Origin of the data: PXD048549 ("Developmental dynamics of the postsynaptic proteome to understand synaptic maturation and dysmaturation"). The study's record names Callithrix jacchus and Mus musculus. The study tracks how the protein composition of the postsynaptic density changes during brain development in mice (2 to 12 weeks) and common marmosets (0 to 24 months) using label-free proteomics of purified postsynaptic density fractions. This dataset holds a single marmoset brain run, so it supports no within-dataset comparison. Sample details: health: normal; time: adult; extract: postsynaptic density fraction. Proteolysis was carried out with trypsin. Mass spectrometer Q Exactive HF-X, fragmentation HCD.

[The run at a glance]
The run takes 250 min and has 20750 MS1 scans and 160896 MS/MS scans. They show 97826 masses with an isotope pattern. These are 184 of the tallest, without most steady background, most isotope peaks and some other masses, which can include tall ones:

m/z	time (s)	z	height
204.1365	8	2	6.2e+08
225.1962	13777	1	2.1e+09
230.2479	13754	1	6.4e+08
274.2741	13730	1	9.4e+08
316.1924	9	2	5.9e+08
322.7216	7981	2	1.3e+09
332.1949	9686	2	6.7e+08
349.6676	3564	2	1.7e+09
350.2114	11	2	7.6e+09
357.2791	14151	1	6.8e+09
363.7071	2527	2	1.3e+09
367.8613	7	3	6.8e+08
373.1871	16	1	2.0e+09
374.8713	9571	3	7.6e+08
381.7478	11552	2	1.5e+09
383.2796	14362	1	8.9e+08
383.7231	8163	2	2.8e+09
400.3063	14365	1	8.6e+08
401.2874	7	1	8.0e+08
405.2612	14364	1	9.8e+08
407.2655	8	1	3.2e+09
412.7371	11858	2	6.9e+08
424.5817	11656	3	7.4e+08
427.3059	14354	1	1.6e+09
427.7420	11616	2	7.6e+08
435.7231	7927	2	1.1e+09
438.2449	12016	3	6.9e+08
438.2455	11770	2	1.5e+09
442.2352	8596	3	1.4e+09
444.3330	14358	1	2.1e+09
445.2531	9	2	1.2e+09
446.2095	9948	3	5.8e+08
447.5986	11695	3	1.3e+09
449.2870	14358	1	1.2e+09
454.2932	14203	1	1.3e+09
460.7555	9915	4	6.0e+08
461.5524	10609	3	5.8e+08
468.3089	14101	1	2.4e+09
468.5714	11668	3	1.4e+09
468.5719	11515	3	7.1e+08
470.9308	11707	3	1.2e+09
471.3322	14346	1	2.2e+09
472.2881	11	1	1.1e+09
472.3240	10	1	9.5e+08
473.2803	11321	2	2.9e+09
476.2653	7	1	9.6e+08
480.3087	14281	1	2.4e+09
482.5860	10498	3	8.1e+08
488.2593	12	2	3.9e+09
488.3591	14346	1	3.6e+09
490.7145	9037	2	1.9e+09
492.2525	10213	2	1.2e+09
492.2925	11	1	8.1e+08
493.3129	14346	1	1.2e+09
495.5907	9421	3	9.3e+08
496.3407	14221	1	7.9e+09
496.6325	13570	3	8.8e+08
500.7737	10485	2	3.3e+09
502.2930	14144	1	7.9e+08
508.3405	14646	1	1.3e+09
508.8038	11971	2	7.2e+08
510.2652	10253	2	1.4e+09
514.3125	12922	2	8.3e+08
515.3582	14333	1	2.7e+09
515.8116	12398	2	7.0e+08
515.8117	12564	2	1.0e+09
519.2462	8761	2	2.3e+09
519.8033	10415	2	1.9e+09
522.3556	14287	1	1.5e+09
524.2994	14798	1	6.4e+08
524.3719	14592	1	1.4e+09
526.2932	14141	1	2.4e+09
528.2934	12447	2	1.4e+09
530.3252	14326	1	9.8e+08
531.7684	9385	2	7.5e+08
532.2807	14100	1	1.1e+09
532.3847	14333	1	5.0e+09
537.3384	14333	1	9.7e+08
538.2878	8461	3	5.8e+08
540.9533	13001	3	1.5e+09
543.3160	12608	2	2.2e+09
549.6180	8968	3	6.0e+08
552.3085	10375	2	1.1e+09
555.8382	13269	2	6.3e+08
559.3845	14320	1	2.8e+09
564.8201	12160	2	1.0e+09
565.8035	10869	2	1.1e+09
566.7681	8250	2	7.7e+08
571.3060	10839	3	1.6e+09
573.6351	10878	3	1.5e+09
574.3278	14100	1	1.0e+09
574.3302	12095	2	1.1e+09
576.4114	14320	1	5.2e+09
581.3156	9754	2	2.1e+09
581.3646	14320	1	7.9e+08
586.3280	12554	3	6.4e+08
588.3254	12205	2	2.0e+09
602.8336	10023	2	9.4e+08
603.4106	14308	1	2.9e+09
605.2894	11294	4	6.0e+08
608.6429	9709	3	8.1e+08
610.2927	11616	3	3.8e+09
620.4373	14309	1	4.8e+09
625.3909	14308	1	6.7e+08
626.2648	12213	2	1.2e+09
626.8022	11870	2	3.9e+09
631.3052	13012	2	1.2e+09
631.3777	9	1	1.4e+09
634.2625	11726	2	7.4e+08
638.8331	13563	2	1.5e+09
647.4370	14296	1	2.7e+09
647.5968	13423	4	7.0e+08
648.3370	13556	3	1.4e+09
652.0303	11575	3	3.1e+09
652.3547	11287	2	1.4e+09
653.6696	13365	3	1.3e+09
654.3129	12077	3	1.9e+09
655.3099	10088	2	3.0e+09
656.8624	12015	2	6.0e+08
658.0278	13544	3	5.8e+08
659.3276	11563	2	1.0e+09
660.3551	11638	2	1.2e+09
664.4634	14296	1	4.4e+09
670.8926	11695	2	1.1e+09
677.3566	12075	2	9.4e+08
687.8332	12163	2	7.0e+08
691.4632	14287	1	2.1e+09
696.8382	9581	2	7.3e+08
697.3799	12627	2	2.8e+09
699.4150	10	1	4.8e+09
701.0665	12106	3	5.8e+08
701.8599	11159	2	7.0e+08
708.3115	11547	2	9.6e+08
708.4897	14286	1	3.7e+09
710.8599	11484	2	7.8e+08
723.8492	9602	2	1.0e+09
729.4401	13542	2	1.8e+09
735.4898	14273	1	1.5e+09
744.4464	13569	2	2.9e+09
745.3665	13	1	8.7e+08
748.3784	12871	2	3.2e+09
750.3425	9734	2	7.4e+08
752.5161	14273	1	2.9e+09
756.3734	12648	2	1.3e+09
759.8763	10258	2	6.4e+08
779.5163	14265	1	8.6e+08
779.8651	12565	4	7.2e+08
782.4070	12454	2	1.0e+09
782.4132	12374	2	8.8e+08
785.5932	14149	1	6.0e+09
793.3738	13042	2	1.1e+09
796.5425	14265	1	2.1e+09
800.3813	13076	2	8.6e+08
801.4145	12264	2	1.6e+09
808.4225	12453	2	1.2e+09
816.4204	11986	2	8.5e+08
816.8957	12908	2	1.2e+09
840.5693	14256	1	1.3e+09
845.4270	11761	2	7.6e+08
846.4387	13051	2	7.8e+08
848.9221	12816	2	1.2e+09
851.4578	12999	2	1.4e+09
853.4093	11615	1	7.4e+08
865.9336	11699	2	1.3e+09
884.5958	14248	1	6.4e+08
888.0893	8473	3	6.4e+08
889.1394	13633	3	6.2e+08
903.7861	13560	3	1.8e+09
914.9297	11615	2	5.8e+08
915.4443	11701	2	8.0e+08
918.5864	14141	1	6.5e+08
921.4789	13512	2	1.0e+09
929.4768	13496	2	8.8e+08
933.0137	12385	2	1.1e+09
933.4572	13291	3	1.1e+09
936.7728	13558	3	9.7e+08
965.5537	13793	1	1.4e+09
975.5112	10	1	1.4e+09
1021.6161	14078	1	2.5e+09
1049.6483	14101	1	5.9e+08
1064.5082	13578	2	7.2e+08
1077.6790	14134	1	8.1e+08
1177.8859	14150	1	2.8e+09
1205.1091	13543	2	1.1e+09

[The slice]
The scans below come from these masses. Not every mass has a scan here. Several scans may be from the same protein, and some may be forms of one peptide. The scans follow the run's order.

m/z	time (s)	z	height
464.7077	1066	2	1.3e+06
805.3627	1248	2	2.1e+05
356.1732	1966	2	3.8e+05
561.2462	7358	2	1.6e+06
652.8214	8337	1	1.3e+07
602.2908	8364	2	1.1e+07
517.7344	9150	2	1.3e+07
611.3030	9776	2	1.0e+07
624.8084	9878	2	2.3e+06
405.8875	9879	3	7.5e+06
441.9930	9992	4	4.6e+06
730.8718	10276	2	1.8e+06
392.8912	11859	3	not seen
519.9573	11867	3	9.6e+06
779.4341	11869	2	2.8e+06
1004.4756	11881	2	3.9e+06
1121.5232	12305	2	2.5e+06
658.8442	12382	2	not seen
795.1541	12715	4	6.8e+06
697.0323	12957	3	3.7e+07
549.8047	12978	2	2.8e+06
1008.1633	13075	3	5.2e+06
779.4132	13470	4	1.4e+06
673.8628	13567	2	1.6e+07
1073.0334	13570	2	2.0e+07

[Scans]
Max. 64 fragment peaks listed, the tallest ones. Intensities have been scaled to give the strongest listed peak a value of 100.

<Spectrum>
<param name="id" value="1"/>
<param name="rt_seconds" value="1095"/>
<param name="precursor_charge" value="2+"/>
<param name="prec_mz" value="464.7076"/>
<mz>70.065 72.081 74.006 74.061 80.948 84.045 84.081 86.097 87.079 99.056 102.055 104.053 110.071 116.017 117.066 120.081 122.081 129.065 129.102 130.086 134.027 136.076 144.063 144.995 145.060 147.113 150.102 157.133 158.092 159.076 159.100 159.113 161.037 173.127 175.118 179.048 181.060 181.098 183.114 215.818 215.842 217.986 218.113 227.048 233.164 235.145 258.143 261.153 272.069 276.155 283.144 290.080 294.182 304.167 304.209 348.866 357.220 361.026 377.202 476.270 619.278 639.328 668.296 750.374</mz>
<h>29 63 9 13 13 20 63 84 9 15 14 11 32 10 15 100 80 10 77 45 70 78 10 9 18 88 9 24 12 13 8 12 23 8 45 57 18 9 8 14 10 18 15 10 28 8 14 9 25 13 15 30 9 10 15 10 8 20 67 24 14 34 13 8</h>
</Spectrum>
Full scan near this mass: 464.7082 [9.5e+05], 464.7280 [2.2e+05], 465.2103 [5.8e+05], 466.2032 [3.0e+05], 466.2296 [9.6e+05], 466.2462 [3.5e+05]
Rank 1: C[Carboxymethyl]QYVTEK
Probability: 0.99
Annotation:
72.081 → immonium V
74.061 → immonium T
84.045 → immonium E-H2O
84.081 → immonium K-NH3
102.055 → immonium E
129.102 → y1-H2O
130.086 → y1-NH3
134.027 → a1
136.076 → immonium Y
147.113 → y1
258.143 → y2-H2O
272.069 → b2-H2O
276.155 → y2
290.080 → b2
377.202 → y3
476.270 → y4
639.328 → y5

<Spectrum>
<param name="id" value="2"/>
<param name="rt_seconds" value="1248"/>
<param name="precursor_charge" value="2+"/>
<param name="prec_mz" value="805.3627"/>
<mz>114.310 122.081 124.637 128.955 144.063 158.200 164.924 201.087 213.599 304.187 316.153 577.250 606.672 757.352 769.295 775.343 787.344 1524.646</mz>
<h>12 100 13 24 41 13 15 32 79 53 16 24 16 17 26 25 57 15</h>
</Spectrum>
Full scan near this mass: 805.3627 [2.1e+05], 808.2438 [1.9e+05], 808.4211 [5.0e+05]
Rank 1: no reliable match

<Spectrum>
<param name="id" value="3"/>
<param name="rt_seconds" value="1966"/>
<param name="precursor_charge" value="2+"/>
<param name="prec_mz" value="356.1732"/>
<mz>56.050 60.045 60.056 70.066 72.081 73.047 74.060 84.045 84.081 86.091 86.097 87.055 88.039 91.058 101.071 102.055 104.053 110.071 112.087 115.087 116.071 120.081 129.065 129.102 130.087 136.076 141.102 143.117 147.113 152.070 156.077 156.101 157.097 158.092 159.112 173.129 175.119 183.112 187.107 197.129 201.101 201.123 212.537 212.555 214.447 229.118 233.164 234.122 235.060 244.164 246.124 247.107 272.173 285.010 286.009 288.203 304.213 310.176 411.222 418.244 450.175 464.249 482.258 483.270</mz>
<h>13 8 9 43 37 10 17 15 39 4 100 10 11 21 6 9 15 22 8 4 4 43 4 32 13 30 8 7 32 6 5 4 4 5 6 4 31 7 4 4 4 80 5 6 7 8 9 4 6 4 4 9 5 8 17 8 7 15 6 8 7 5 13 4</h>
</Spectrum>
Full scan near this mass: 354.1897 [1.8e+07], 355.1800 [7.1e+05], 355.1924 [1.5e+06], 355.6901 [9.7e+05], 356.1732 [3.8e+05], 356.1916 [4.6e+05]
Rank 1: unidentified

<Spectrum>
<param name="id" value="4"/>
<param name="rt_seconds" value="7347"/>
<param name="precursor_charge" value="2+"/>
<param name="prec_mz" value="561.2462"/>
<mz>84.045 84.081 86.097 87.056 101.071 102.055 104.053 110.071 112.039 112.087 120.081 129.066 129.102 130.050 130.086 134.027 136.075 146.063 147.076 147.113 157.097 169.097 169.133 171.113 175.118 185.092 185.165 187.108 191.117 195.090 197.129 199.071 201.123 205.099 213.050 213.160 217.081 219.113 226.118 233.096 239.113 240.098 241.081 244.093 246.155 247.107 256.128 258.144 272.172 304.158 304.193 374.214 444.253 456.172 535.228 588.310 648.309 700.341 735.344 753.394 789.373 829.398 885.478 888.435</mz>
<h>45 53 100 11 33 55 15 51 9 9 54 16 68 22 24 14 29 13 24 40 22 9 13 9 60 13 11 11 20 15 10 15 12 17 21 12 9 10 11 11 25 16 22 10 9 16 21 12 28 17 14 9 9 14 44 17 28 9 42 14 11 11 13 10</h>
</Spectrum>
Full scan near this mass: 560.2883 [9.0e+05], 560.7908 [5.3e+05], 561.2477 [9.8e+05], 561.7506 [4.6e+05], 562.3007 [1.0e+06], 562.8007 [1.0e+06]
Rank 1: [Acetyl]-SEQSIC[Carboxymethyl]QAR
Probability: 0.99
Annotation:
84.045 → immonium E-H2O
86.097 → immonium L/I
101.071 → immonium Q
102.055 → a1
112.087 → immonium R-NH3
130.050 → b1
175.118 → y1
241.081 → b2-H2O
246.155 → y2
374.214 → y3
456.172 → b4-H2O
535.228 → y4
648.309 → y5
735.344 → y6

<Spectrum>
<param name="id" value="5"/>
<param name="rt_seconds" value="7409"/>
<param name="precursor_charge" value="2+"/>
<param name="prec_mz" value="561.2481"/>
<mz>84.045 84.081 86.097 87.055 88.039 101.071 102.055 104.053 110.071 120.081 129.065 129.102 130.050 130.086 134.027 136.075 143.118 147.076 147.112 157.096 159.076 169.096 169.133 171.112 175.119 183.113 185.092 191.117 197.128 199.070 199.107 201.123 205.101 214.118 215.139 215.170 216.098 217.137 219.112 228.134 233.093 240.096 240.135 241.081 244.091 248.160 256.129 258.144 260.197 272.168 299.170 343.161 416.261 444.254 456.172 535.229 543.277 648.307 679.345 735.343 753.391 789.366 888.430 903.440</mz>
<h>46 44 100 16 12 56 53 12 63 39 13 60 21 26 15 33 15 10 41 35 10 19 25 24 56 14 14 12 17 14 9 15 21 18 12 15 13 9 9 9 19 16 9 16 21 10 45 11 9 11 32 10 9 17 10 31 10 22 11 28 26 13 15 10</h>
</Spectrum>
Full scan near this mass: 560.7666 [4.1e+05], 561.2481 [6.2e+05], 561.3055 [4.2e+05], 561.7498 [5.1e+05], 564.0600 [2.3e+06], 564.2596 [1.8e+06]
Same precursor as scan 4. Shared peaks include that scan's b1, y1, y4, y5 and y6.
Rank 1: [Acetyl]-SEQSIC[Carboxymethyl]QAR
Probability: 0.99
Annotation:
84.045 → immonium E-H2O
86.097 → immonium L/I
101.071 → immonium Q
102.055 → a1
130.050 → b1
175.119 → y1
241.081 → b2-H2O
456.172 → b4-H2O
535.229 → y4
648.307 → y5
735.343 → y6

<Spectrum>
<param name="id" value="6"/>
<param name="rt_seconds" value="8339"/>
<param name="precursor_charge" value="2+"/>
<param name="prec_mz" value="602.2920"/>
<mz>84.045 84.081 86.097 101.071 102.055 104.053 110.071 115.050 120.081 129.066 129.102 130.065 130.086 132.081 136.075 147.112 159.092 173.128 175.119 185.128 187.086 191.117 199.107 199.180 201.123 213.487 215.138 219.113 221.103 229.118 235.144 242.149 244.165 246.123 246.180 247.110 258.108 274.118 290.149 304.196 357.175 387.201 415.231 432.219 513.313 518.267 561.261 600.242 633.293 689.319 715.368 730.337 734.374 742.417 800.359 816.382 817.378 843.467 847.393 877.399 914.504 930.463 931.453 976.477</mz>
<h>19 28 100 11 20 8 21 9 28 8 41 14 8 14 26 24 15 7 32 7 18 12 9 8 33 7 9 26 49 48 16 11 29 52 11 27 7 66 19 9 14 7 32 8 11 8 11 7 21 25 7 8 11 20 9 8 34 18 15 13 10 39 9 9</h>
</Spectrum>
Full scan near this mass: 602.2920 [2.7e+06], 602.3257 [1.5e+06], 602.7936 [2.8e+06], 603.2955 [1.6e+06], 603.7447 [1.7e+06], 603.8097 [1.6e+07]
Rank 1: SWLQQEQER
Probability: 0.99
Annotation:
84.045 → immonium E-H2O
86.097 → immonium L/I
101.071 → immonium Q
102.055 → immonium E
159.092 → immonium W
175.119 → y1
246.123 → a2
274.118 → b2
387.201 → b3
432.219 → y3
561.261 → y4
689.319 → y5
800.359 → y6-NH3
817.378 → y6
930.463 → y7
Probable second peptide in the scan: FAAATGATPIAGR [z=2] - b2 219.113, b3 290.149, y5 513.313, y8 742.417, y9 843.467, y10 914.504

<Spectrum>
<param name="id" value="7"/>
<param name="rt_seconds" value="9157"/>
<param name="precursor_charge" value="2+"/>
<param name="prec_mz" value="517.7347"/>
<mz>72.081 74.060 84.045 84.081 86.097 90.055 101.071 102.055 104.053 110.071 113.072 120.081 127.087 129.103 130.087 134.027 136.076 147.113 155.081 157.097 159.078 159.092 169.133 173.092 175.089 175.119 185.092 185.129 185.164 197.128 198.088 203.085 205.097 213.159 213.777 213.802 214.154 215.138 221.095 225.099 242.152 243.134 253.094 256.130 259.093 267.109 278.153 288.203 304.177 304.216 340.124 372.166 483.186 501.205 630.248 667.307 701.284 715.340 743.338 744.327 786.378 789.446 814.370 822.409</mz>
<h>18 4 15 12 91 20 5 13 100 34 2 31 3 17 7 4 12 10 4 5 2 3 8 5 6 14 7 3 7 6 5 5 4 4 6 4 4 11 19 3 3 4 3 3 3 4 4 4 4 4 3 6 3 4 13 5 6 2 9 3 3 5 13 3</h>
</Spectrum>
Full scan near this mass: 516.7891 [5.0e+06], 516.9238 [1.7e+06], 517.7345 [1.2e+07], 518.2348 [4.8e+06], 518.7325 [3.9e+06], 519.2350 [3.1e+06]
Rank 1: FSHEEIAMA
Probability: 0.99
Annotation:
84.045 → immonium E-H2O
86.097 → immonium L/I
90.055 → y1
102.055 → immonium E
104.053 → immonium M
110.071 → immonium H
120.081 → immonium F
185.129 → internal-IA
203.085 → y2-H2O
215.138 → internal-EI-CO
221.095 → y2
225.099 → internal-SH
243.134 → internal-EI
259.093 → internal-EE
267.109 → internal-HE
372.166 → b3
483.186 → internal-SHEE
501.205 → b4
630.248 → b5
715.340 → a6
743.338 → b6
786.378 → a7
814.370 → b7

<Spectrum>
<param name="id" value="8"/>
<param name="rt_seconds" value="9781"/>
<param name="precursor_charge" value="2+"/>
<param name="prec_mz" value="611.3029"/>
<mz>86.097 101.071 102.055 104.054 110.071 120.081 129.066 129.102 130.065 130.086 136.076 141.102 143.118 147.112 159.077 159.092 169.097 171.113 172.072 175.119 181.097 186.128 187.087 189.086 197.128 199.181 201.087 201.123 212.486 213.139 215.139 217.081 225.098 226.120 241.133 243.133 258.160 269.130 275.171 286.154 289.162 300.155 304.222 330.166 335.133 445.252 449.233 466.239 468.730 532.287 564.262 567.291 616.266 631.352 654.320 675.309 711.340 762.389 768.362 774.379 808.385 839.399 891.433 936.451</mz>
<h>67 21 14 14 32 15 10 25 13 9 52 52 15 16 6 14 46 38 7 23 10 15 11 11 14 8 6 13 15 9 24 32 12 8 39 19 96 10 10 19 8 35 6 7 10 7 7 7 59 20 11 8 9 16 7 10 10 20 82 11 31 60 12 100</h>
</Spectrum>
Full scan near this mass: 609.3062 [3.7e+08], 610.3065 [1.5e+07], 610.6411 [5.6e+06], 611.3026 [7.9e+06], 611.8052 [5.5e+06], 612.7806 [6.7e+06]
Rank 1: WVPAGGSTGFSR
Probability: 0.99
Annotation:
120.081 → immonium F
159.092 → immonium W
175.119 → y1
226.120 → internal-PAG
258.160 → a2
286.154 → b2
466.239 → y4
468.730 → y10^2
567.291 → y5
654.320 → y6
711.340 → y7
768.362 → y8
839.399 → y9
936.451 → y10

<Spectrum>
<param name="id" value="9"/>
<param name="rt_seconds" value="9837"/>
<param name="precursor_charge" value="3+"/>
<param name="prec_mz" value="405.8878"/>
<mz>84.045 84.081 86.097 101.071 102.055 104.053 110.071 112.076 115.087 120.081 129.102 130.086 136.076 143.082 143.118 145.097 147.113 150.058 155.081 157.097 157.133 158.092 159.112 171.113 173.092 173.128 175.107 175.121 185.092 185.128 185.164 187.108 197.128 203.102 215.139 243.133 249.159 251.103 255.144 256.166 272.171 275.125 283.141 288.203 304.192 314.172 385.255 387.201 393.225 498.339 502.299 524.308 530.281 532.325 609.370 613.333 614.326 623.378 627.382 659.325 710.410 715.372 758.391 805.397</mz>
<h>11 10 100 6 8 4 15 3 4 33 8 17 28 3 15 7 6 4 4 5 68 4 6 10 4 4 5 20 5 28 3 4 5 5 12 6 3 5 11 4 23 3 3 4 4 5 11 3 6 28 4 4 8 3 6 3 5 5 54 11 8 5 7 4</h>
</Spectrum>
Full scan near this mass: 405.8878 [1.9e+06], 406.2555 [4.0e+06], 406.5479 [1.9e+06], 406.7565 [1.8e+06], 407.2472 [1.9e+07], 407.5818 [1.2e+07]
Rank 1: TTAALVEHAFR
Probability: 0.99
Annotation:
84.045 → immonium E-H2O
86.097 → immonium L/I
102.055 → immonium E
110.071 → immonium H
120.081 → immonium F
158.092 → y1-NH3
175.107 → a2
175.121 → y1
185.092 → b2-H2O
203.102 → b2
256.166 → internal-AAL
393.225 → y3
530.281 → y4
659.325 → y5
758.391 → y6

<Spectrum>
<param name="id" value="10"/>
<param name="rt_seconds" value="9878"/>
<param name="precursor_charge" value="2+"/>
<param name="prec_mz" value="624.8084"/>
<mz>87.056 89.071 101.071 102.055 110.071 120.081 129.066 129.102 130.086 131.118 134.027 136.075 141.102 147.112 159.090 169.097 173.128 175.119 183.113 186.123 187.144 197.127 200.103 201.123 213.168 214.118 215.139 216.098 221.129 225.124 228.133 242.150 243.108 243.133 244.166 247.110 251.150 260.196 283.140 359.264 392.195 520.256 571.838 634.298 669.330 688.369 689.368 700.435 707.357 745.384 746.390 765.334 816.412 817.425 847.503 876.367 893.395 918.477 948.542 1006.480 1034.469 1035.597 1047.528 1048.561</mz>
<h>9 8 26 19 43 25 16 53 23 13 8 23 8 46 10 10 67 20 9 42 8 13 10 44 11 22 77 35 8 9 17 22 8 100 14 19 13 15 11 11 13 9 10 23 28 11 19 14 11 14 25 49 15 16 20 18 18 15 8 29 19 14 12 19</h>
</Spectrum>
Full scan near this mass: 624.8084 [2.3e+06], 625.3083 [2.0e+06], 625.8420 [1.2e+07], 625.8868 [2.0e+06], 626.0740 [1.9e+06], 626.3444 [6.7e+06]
Rank 1: LELQMNQNMK
Probability: 0.99
Annotation:
87.056 → immonium N
101.071 → immonium Q
102.055 → immonium E
129.102 → y1-H2O
130.086 → y1-NH3
147.112 → y1
215.139 → a2
225.124 → b2-H2O
243.133 → b2
392.195 → y3
520.256 → y4
634.298 → y5
765.334 → y6
876.367 → y7-NH3
893.395 → y7
1006.480 → y8

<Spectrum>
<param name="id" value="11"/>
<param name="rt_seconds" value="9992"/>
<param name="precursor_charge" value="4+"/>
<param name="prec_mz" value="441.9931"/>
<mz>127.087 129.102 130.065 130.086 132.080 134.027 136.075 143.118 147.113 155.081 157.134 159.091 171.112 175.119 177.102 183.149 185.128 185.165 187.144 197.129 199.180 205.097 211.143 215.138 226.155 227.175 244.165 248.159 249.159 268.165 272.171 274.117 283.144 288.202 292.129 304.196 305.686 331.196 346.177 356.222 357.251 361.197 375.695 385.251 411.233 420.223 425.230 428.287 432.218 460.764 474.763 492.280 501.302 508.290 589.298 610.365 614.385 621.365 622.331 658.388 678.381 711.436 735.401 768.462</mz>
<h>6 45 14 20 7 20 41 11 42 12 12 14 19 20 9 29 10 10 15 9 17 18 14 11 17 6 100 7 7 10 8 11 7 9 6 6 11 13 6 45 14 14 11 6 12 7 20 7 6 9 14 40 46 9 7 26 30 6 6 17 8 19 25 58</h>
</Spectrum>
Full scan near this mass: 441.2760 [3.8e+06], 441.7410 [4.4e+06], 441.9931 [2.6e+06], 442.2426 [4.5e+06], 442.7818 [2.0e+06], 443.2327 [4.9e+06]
Rank 1: KIQDHQVVINC[Carboxymethyl]AIPK as its M+1 isotope
Probability: 0.99
Annotation:
129.102 → y1-H2O
130.086 → y1-NH3
147.113 → y1
226.155 → y2-H2O
244.165 → y2
357.251 → y3
375.695 → b6^2
425.230 → b7^2
428.287 → y4
474.763 → b8^2
589.298 → y5
622.331 → b5

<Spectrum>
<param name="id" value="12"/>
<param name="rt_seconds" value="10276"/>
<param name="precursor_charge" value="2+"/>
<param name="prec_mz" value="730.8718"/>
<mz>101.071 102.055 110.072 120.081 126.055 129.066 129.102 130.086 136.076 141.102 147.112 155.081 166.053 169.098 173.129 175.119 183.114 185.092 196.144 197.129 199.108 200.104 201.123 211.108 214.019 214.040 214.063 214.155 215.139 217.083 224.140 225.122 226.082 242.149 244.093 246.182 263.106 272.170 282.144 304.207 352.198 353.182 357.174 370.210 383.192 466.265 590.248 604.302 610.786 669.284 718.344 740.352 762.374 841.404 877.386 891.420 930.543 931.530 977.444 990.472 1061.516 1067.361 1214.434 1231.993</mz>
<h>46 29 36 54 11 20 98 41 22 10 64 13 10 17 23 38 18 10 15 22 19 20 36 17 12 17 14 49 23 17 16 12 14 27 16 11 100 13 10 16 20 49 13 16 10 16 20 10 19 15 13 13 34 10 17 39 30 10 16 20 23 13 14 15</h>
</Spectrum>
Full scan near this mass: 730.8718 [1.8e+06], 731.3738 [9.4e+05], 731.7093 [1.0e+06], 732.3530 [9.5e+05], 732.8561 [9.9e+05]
Rank 1: QIQLMQKPETPM[Oxidation] as its M+1 isotope
Probability: 0.98
Annotation:
101.071 → a1
102.055 → immonium E
166.053 → y1
199.108 → y2-CH4SO
214.155 → a2
224.140 → b2-H2O
225.122 → b2-NH3
242.149 → b2
263.106 → y2
352.198 → b3-H2O
353.182 → b3-NH3
370.210 → b3
466.265 → b4-NH3
590.248 → y5
718.344 → y6
977.444 → y8

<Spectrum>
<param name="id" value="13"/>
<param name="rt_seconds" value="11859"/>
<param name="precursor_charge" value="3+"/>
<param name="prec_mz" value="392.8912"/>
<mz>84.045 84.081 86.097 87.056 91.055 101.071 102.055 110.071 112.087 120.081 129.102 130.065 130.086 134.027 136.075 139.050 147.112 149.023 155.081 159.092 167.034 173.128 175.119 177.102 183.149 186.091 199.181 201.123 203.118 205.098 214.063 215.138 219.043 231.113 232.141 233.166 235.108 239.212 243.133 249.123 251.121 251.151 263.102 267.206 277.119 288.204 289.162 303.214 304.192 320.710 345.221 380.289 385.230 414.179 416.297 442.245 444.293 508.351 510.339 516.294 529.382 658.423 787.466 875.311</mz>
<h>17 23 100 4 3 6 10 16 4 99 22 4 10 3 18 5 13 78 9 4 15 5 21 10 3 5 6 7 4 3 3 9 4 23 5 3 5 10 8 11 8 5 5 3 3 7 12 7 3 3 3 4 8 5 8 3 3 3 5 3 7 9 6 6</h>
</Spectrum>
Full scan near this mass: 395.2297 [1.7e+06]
Rank 1: EFLEEIIKR
Probability: 0.99
Annotation:
84.045 → immonium E-H2O
84.081 → immonium K-NH3
86.097 → immonium L/I
102.055 → a1
112.087 → immonium R-NH3
120.081 → immonium F
175.119 → y1
249.123 → a2
277.119 → b2
303.214 → y2
320.710 → y5-H2O^2
385.230 → y6-H2O^2
416.297 → y3
529.382 → y4
658.423 → y5
787.466 → y6

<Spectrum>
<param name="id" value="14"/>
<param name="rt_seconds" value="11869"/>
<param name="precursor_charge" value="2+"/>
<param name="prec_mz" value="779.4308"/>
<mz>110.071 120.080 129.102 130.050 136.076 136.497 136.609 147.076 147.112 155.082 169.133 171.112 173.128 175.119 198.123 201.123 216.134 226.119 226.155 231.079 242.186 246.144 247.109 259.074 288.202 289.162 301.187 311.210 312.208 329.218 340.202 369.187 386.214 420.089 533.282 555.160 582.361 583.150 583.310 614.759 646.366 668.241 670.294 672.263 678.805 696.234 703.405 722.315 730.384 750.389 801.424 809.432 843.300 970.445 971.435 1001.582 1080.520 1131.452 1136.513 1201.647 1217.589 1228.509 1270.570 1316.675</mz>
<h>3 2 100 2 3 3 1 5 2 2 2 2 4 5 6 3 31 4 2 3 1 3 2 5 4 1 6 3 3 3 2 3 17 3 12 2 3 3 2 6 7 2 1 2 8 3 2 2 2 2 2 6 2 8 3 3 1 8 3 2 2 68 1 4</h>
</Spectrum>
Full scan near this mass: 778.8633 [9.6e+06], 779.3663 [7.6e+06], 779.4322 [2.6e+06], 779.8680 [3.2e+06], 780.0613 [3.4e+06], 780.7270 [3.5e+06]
Rank 1: IKDAEGQISQLLSR
Probability: 0.90
Annotation:
175.119 → y1
242.186 → b2
329.218 → a3
583.310 → b11-H2O^2
703.405 → y6
1001.582 → y9
1201.647 → y11
1316.675 → y12

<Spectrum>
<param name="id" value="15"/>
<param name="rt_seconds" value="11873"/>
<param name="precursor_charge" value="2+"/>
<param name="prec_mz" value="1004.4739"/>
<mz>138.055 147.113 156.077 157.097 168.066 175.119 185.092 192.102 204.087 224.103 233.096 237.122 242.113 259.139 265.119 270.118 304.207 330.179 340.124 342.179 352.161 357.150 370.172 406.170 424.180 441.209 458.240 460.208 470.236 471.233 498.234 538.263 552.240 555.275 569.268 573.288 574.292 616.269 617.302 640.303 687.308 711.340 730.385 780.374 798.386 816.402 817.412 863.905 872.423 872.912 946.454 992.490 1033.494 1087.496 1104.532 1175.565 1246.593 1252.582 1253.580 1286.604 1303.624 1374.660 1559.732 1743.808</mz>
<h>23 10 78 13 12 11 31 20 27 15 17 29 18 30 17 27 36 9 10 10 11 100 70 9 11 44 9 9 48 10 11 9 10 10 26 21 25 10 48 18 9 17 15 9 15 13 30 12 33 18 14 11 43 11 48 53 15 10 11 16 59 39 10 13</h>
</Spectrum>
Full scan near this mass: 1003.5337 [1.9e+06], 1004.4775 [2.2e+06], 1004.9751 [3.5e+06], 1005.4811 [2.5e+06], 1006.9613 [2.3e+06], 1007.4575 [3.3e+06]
Rank 1: YTPSGQAGAAASESLFISNH
Probability: 0.99
Annotation:
156.077 → y1
157.097 → internal-PS-CO
185.092 → internal-PS
224.103 → internal-PSG-H2O
237.122 → a2
242.113 → internal-PSG
265.119 → b2
270.118 → y2
340.124 → y3-NH3
357.150 → y3
370.172 → internal-PSGQ
441.209 → internal-PSGQA
470.236 → y4
616.269 → b6-H2O
617.302 → y5
687.308 → b7-H2O
730.385 → y6
780.374 → y16^2
817.412 → y7
863.905 → y18-NH3^2
872.423 → y18^2
946.454 → y8
1033.494 → y9
1087.496 → y10-NH3
1104.532 → y10
1175.565 → y11
1246.593 → y12
1286.604 → y13-NH3
1303.624 → y13
1374.660 → y14
1559.732 → y16
1743.808 → y18

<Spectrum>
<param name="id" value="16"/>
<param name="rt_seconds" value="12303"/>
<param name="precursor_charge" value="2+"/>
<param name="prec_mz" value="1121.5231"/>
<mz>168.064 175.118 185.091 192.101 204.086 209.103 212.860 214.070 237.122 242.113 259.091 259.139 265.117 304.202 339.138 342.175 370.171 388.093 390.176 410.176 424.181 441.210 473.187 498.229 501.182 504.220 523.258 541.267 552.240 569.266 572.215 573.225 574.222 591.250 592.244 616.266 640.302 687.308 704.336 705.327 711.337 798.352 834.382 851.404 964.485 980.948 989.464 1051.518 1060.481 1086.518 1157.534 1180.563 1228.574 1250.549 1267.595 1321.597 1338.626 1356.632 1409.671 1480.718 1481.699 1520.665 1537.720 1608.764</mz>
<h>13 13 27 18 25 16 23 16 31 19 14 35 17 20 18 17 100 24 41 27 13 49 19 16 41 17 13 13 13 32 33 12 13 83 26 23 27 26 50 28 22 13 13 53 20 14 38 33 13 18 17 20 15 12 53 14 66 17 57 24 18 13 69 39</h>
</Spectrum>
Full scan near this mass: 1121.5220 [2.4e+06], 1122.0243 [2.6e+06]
Relative to scan 15, the neutral mass is about 234.10 Da heavier. The peaks in common include scan 15's b2. Moved by the same mass: that scan's y1 to 390.176 (y3 here), y2 to 504.220 (y4 here), y3 to 591.250 (y5 here), y4 to 704.336 (y6 here), y5 to 851.404 (y7 here).
Rank 1: YTPSGQAGAAASESLFISNHAY
Probability: 0.99
Annotation:
185.091 → internal-PS
209.103 → internal-HA
237.122 → a2
242.113 → internal-PSG
265.117 → b2
339.138 → internal-SNH
370.171 → internal-PSGQ
390.176 → y3
410.176 → internal-SNHA
441.210 → internal-PSGQA
498.229 → internal-PSGQAG
504.220 → y4
574.222 → y5-NH3
591.250 → y5
616.266 → b6-H2O
687.308 → b7-H2O
704.336 → y6
705.327 → b7
834.382 → y7-NH3
851.404 → y7
964.485 → y8
980.948 → y20-NH3^2
989.464 → y20^2
1051.518 → y9
1180.563 → y10
1267.595 → y11
1321.597 → y12-NH3
1338.626 → y12
1409.671 → y13
1480.718 → y14
1537.720 → y15
1608.764 → y16

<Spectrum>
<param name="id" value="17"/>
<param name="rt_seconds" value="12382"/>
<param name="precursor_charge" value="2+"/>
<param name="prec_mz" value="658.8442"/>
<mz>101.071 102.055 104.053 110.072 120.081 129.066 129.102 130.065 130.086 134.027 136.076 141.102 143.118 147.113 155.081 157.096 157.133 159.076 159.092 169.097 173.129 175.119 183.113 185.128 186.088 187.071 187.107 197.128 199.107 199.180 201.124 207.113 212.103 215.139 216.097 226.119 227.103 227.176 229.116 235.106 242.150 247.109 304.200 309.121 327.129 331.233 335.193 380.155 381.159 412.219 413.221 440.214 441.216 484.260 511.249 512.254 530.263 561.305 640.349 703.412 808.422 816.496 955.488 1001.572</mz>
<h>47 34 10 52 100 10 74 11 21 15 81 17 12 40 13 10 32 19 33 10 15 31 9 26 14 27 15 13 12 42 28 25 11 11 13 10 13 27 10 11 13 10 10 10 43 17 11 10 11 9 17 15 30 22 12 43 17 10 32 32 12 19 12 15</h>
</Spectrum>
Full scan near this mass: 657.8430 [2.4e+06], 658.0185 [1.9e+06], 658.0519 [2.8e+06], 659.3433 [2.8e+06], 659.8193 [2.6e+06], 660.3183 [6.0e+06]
Against scan 14, the neutral mass is about 241.17 Da lighter. Recurring here: scan 14's y1, y6 and y9.
Rank 1: DAEGQISQLLSR
Probability: 0.90
Annotation:
101.071 → immonium Q
102.055 → immonium E
159.076 → a2
175.119 → y1
187.071 → b2
703.412 → y6
816.496 → y7
1001.572 → y9

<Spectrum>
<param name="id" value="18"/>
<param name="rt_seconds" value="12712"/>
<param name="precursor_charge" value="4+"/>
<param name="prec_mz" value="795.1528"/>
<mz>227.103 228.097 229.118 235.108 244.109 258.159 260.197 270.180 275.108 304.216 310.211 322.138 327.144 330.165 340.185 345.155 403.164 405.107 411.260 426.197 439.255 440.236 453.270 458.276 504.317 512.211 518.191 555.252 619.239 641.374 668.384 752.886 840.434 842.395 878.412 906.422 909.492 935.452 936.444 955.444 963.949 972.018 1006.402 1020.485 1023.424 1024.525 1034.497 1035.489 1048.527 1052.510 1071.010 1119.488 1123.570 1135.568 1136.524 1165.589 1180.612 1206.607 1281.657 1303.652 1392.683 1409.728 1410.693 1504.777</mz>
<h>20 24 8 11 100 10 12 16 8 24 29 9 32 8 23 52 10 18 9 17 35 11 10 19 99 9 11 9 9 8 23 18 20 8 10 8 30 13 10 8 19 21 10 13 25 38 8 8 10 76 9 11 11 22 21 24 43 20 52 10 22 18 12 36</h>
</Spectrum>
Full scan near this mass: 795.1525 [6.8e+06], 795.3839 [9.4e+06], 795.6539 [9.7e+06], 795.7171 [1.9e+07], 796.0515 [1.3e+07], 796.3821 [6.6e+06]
Rank 1: YASIC[Carboxymethyl]QQNGIVPIVEPEILPDGDHDLKR
Probability: 0.90
Annotation:
235.108 → b2
270.180 → internal-GIV
310.211 → internal-IVP
322.138 → b3
340.185 → internal-PEI
403.164 → internal-IC[Carboxymethyl]Q
439.255 → internal-PIVE
453.270 → internal-PEIL
668.384 → y5
752.886 → y13^2
840.434 → y7
955.444 → y8
972.018 → y17^2
1006.402 → b9-NH3
1023.424 → b9
1034.497 → y9-H2O
1035.489 → y9-NH3
1052.510 → y9
1119.488 → b10-NH3
1136.524 → b10
1165.589 → y10
1504.777 → y13

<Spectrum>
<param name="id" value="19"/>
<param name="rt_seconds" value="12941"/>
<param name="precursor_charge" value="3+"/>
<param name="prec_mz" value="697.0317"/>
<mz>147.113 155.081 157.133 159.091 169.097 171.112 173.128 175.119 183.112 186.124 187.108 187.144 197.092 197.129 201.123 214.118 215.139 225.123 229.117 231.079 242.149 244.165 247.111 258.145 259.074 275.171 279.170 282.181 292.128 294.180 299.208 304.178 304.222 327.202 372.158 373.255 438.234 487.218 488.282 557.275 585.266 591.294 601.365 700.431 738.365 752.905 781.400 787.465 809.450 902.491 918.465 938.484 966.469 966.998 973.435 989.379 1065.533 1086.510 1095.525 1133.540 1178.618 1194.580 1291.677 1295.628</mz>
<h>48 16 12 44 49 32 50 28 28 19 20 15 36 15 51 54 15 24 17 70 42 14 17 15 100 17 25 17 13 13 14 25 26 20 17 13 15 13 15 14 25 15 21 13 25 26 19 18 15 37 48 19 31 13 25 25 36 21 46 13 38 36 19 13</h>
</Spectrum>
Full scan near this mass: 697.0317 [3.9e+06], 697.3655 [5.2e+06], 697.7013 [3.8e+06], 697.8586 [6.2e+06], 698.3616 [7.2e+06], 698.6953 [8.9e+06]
Rank 1: VNPC[Carboxymethyl]IGGVILFHETLYQK
Probability: 0.99
Annotation:
147.113 → y1
186.124 → a2
197.092 → b2-NH3
214.118 → b2
258.145 → y2-NH3
275.171 → y2
327.202 → internal-IGGV
372.158 → internal-PC[Carboxymethyl]I
438.234 → y3
557.275 → a5
585.266 → b5
752.905 → y13^2
781.400 → y6
809.450 → y14^2
918.465 → y7
938.484 → y16^2
1065.533 → y8
1178.618 → y9

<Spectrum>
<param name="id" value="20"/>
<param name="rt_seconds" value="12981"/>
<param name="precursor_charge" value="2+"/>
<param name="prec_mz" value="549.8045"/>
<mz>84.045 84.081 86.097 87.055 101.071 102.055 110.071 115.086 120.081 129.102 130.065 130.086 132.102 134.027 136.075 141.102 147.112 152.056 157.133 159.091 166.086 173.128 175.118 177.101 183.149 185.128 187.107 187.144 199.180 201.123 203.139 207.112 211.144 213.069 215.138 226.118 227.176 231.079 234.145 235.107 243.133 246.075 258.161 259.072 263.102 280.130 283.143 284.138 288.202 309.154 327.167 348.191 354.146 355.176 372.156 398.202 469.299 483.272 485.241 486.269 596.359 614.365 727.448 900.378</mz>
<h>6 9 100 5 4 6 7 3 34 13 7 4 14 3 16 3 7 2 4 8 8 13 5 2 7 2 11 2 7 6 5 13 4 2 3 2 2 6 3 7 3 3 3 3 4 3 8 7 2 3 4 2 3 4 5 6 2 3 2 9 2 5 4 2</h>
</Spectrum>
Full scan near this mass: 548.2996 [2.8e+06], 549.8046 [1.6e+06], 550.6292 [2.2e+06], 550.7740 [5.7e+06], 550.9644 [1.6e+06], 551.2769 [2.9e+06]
Rank 1: C[Carboxymethyl]PLLKPWAL
Probability: 0.90
Annotation:
84.081 → immonium K-NH3
86.097 → immonium L/I
132.102 → y1
134.027 → a1
159.091 → immonium W
185.128 → y2-H2O
203.139 → y2
231.079 → a2
259.072 → b2
354.146 → b3-H2O
355.176 → internal-PWA
372.156 → b3
469.299 → y8^2
483.272 → internal-KPWA
485.241 → b4
486.269 → y4
614.365 → y5
727.448 → y6

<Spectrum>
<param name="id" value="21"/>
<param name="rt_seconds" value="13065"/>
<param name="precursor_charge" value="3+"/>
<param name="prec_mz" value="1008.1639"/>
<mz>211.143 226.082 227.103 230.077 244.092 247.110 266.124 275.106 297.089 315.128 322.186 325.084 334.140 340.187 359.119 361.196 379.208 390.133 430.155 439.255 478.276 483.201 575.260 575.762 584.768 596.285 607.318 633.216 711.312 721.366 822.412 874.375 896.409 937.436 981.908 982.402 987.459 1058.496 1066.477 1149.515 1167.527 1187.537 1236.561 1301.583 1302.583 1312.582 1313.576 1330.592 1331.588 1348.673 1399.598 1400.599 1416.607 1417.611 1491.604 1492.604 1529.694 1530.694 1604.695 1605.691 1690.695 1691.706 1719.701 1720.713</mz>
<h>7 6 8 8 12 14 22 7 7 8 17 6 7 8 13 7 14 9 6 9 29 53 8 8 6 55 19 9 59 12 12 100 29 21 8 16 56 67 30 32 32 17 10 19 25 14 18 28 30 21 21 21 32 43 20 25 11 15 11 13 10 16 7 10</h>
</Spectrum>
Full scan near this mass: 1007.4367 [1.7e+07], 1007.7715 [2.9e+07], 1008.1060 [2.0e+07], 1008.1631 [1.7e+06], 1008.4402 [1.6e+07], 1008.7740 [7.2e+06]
Rank 1: YASIC[Carboxymethyl]QQN[Deamidated]GIVPIVEPEILPDGDHDLK
Probability: 0.45
Annotation:
896.409 → y8
1236.561 → b11
1348.673 → y12

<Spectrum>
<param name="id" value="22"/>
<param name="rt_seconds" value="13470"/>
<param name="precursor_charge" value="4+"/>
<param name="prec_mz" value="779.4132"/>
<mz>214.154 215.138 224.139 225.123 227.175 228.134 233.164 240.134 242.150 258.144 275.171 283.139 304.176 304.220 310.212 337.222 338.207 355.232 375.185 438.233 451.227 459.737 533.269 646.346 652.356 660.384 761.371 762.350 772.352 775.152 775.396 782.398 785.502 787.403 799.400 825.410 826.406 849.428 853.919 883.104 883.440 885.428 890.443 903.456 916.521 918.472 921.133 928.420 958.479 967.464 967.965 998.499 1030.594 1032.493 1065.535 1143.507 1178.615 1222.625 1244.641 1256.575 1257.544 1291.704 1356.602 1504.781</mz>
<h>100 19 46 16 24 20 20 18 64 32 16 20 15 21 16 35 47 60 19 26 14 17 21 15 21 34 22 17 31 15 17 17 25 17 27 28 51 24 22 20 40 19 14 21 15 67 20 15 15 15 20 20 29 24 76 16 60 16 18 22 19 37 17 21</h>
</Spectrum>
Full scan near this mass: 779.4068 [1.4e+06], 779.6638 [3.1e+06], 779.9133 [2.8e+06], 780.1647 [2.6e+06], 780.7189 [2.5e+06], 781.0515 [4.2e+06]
Against scan 19, this peptide measures about 1025.55 Da heavier. The peaks in common include scan 19's y2, y3, y7, y8 and y9.
Rank 1: QLLLTADDRVNPC[Carboxymethyl]IGGVILFHETLYQK
Probability: 0.90
Annotation:
214.154 → a2
215.138 → internal-LT
224.139 → b2-H2O
225.123 → b2-NH3
227.175 → internal-LL
228.134 → internal-IGG
242.150 → b2
258.144 → y2-NH3
275.171 → y2
337.222 → b3-H2O
338.207 → b3-NH3
355.232 → b3
438.233 → y3
451.227 → y7-NH3^2
459.737 → y7^2
533.269 → y8^2
646.346 → y10^2
652.356 → y5
775.152 → precursor-NH3^4
775.396 → precursor-NH3^4 13C
787.403 → y20^3
825.410 → b15-H2O^2
849.428 → y22^3
853.919 → b16-H2O^2
883.104 → y23^3
883.440 → y23^3 13C
903.456 → b17-H2O^2
918.472 → y7
1065.535 → y8
1178.615 → y9
1222.625 → b11-NH3
1291.704 → y10

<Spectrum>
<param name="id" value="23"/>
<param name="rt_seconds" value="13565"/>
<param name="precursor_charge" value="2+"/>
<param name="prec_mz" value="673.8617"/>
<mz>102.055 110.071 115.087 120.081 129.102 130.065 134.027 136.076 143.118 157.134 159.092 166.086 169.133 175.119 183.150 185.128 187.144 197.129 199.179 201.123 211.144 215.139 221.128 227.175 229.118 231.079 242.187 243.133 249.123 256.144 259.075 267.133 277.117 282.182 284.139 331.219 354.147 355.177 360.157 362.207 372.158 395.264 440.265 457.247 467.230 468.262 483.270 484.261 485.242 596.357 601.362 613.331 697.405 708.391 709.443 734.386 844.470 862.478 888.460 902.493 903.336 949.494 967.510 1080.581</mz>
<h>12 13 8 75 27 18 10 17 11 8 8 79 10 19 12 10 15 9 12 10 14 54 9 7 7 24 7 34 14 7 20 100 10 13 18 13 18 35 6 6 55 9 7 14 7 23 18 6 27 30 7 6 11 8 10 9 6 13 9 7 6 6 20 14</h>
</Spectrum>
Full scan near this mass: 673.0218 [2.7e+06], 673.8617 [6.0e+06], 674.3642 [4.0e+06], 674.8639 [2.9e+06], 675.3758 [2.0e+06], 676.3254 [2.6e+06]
Compared with scan 20, the neutral mass is about 248.11 Da heavier. Shared peaks include scan 20's b2, b3 and b4. Moved by the same mass: that scan's y4 to 734.386 (y6 here), y5 to 862.478 (y7 here).
Rank 1: C[Carboxymethyl]PLLKPWALTF
Probability: 0.99
Annotation:
120.081 → immonium F
134.027 → a1
157.134 → internal-AL-CO
159.092 → immonium W
166.086 → y1
183.150 → internal-PL-CO
185.128 → internal-AL
187.144 → internal-LT-CO
197.129 → internal-LT-H2O
199.179 → internal-LL-CO
211.144 → internal-PL
215.139 → internal-LT
227.175 → internal-LL
231.079 → a2
242.187 → internal-LK
249.123 → y2-H2O
256.144 → internal-PW-CO
259.075 → b2
267.133 → y2
284.139 → internal-PW
354.147 → b3-H2O
355.177 → internal-PWA
362.207 → y3-H2O
372.158 → b3
457.247 → a4
467.230 → b4-H2O
468.262 → internal-PWAL
483.270 → internal-KPWA
484.261 → b8^2
485.242 → b4
613.331 → b5
734.386 → y6
844.470 → y7-H2O
862.478 → y7
949.494 → b8-H2O
967.510 → b8
1080.581 → b9

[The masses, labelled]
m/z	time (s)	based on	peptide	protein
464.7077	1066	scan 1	C[Carboxymethyl]QYVTEK	ALDOA (or a close relative)
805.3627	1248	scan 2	not assigned	-
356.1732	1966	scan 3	not assigned	-
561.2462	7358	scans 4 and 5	[Acetyl]-SEQSIC[Carboxymethyl]QAR	Enah (or a close relative)
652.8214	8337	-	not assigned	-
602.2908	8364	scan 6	SWLQQEQER	FAM81A
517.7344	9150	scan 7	FSHEEIAMA	ALDOA
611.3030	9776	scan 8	WVPAGGSTGFSR	Enah
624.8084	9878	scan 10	LELQMNQNMK	FAM81A
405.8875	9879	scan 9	TTAALVEHAFR	FAM81A
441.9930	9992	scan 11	KIQDHQVVINC[Carboxymethyl]AIPK as its M+1 isotope	Enah
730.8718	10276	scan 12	QIQLMQKPETPM[Oxidation] as its M+1 isotope	FAM81A
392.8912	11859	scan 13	EFLEEIIKR	UBE3B
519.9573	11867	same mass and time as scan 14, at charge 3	IKDAEGQISQLLSR	FAM81A
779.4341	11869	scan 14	IKDAEGQISQLLSR	FAM81A
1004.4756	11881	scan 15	YTPSGQAGAAASESLFISNH	ALDOA
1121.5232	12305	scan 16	YTPSGQAGAAASESLFISNHAY	ALDOA
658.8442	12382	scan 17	DAEGQISQLLSR	FAM81A
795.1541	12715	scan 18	YASIC[Carboxymethyl]QQNGIVPIVEPEILPDGDHDLKR	ALDOA (or a close relative)
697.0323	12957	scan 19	VNPC[Carboxymethyl]IGGVILFHETLYQK	ALDOA
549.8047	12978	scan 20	C[Carboxymethyl]PLLKPWAL	ALDOA
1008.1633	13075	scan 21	YASIC[Carboxymethyl]QQN[Deamidated]GIVPIVEPEILPDGDHDLK (only a guess)	ALDOA (or a close relative), if the peptide is right
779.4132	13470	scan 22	QLLLTADDRVNPC[Carboxymethyl]IGGVILFHETLYQK	ALDOA
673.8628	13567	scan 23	C[Carboxymethyl]PLLKPWALTF	ALDOA
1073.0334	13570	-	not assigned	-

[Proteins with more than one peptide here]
- Scans 1, 7, 15, 16, 18, 19, 20, 22 and 23: 9 peptides of Fructose-bisphosphate aldolase (ALDOA, F6ZQC9). These scans cover residues 115-141, 228-262, 298-306, 344-354 and 397-418 of its 418 residues. 2 of the peptides could also come from a close relative. Scan 21 may belong here too.
- Scans 4, 5, 8 and 11: 3 peptides of Protein enabled homolog (Enah, Q03173, Mus musculus). These scans cover residues 2-10, 23-34 and 52-66 of its 802 residues. 1 of the peptides could also come from a close relative.
- Scans 6, 9, 10, 12, 14 and 17: 6 peptides of Family with sequence similarity 81 member A (FAM81A, F7H9Z5). These scans cover residues 43-53, 175-188, 234-242, 310-319 and 357-368 of its 368 residues.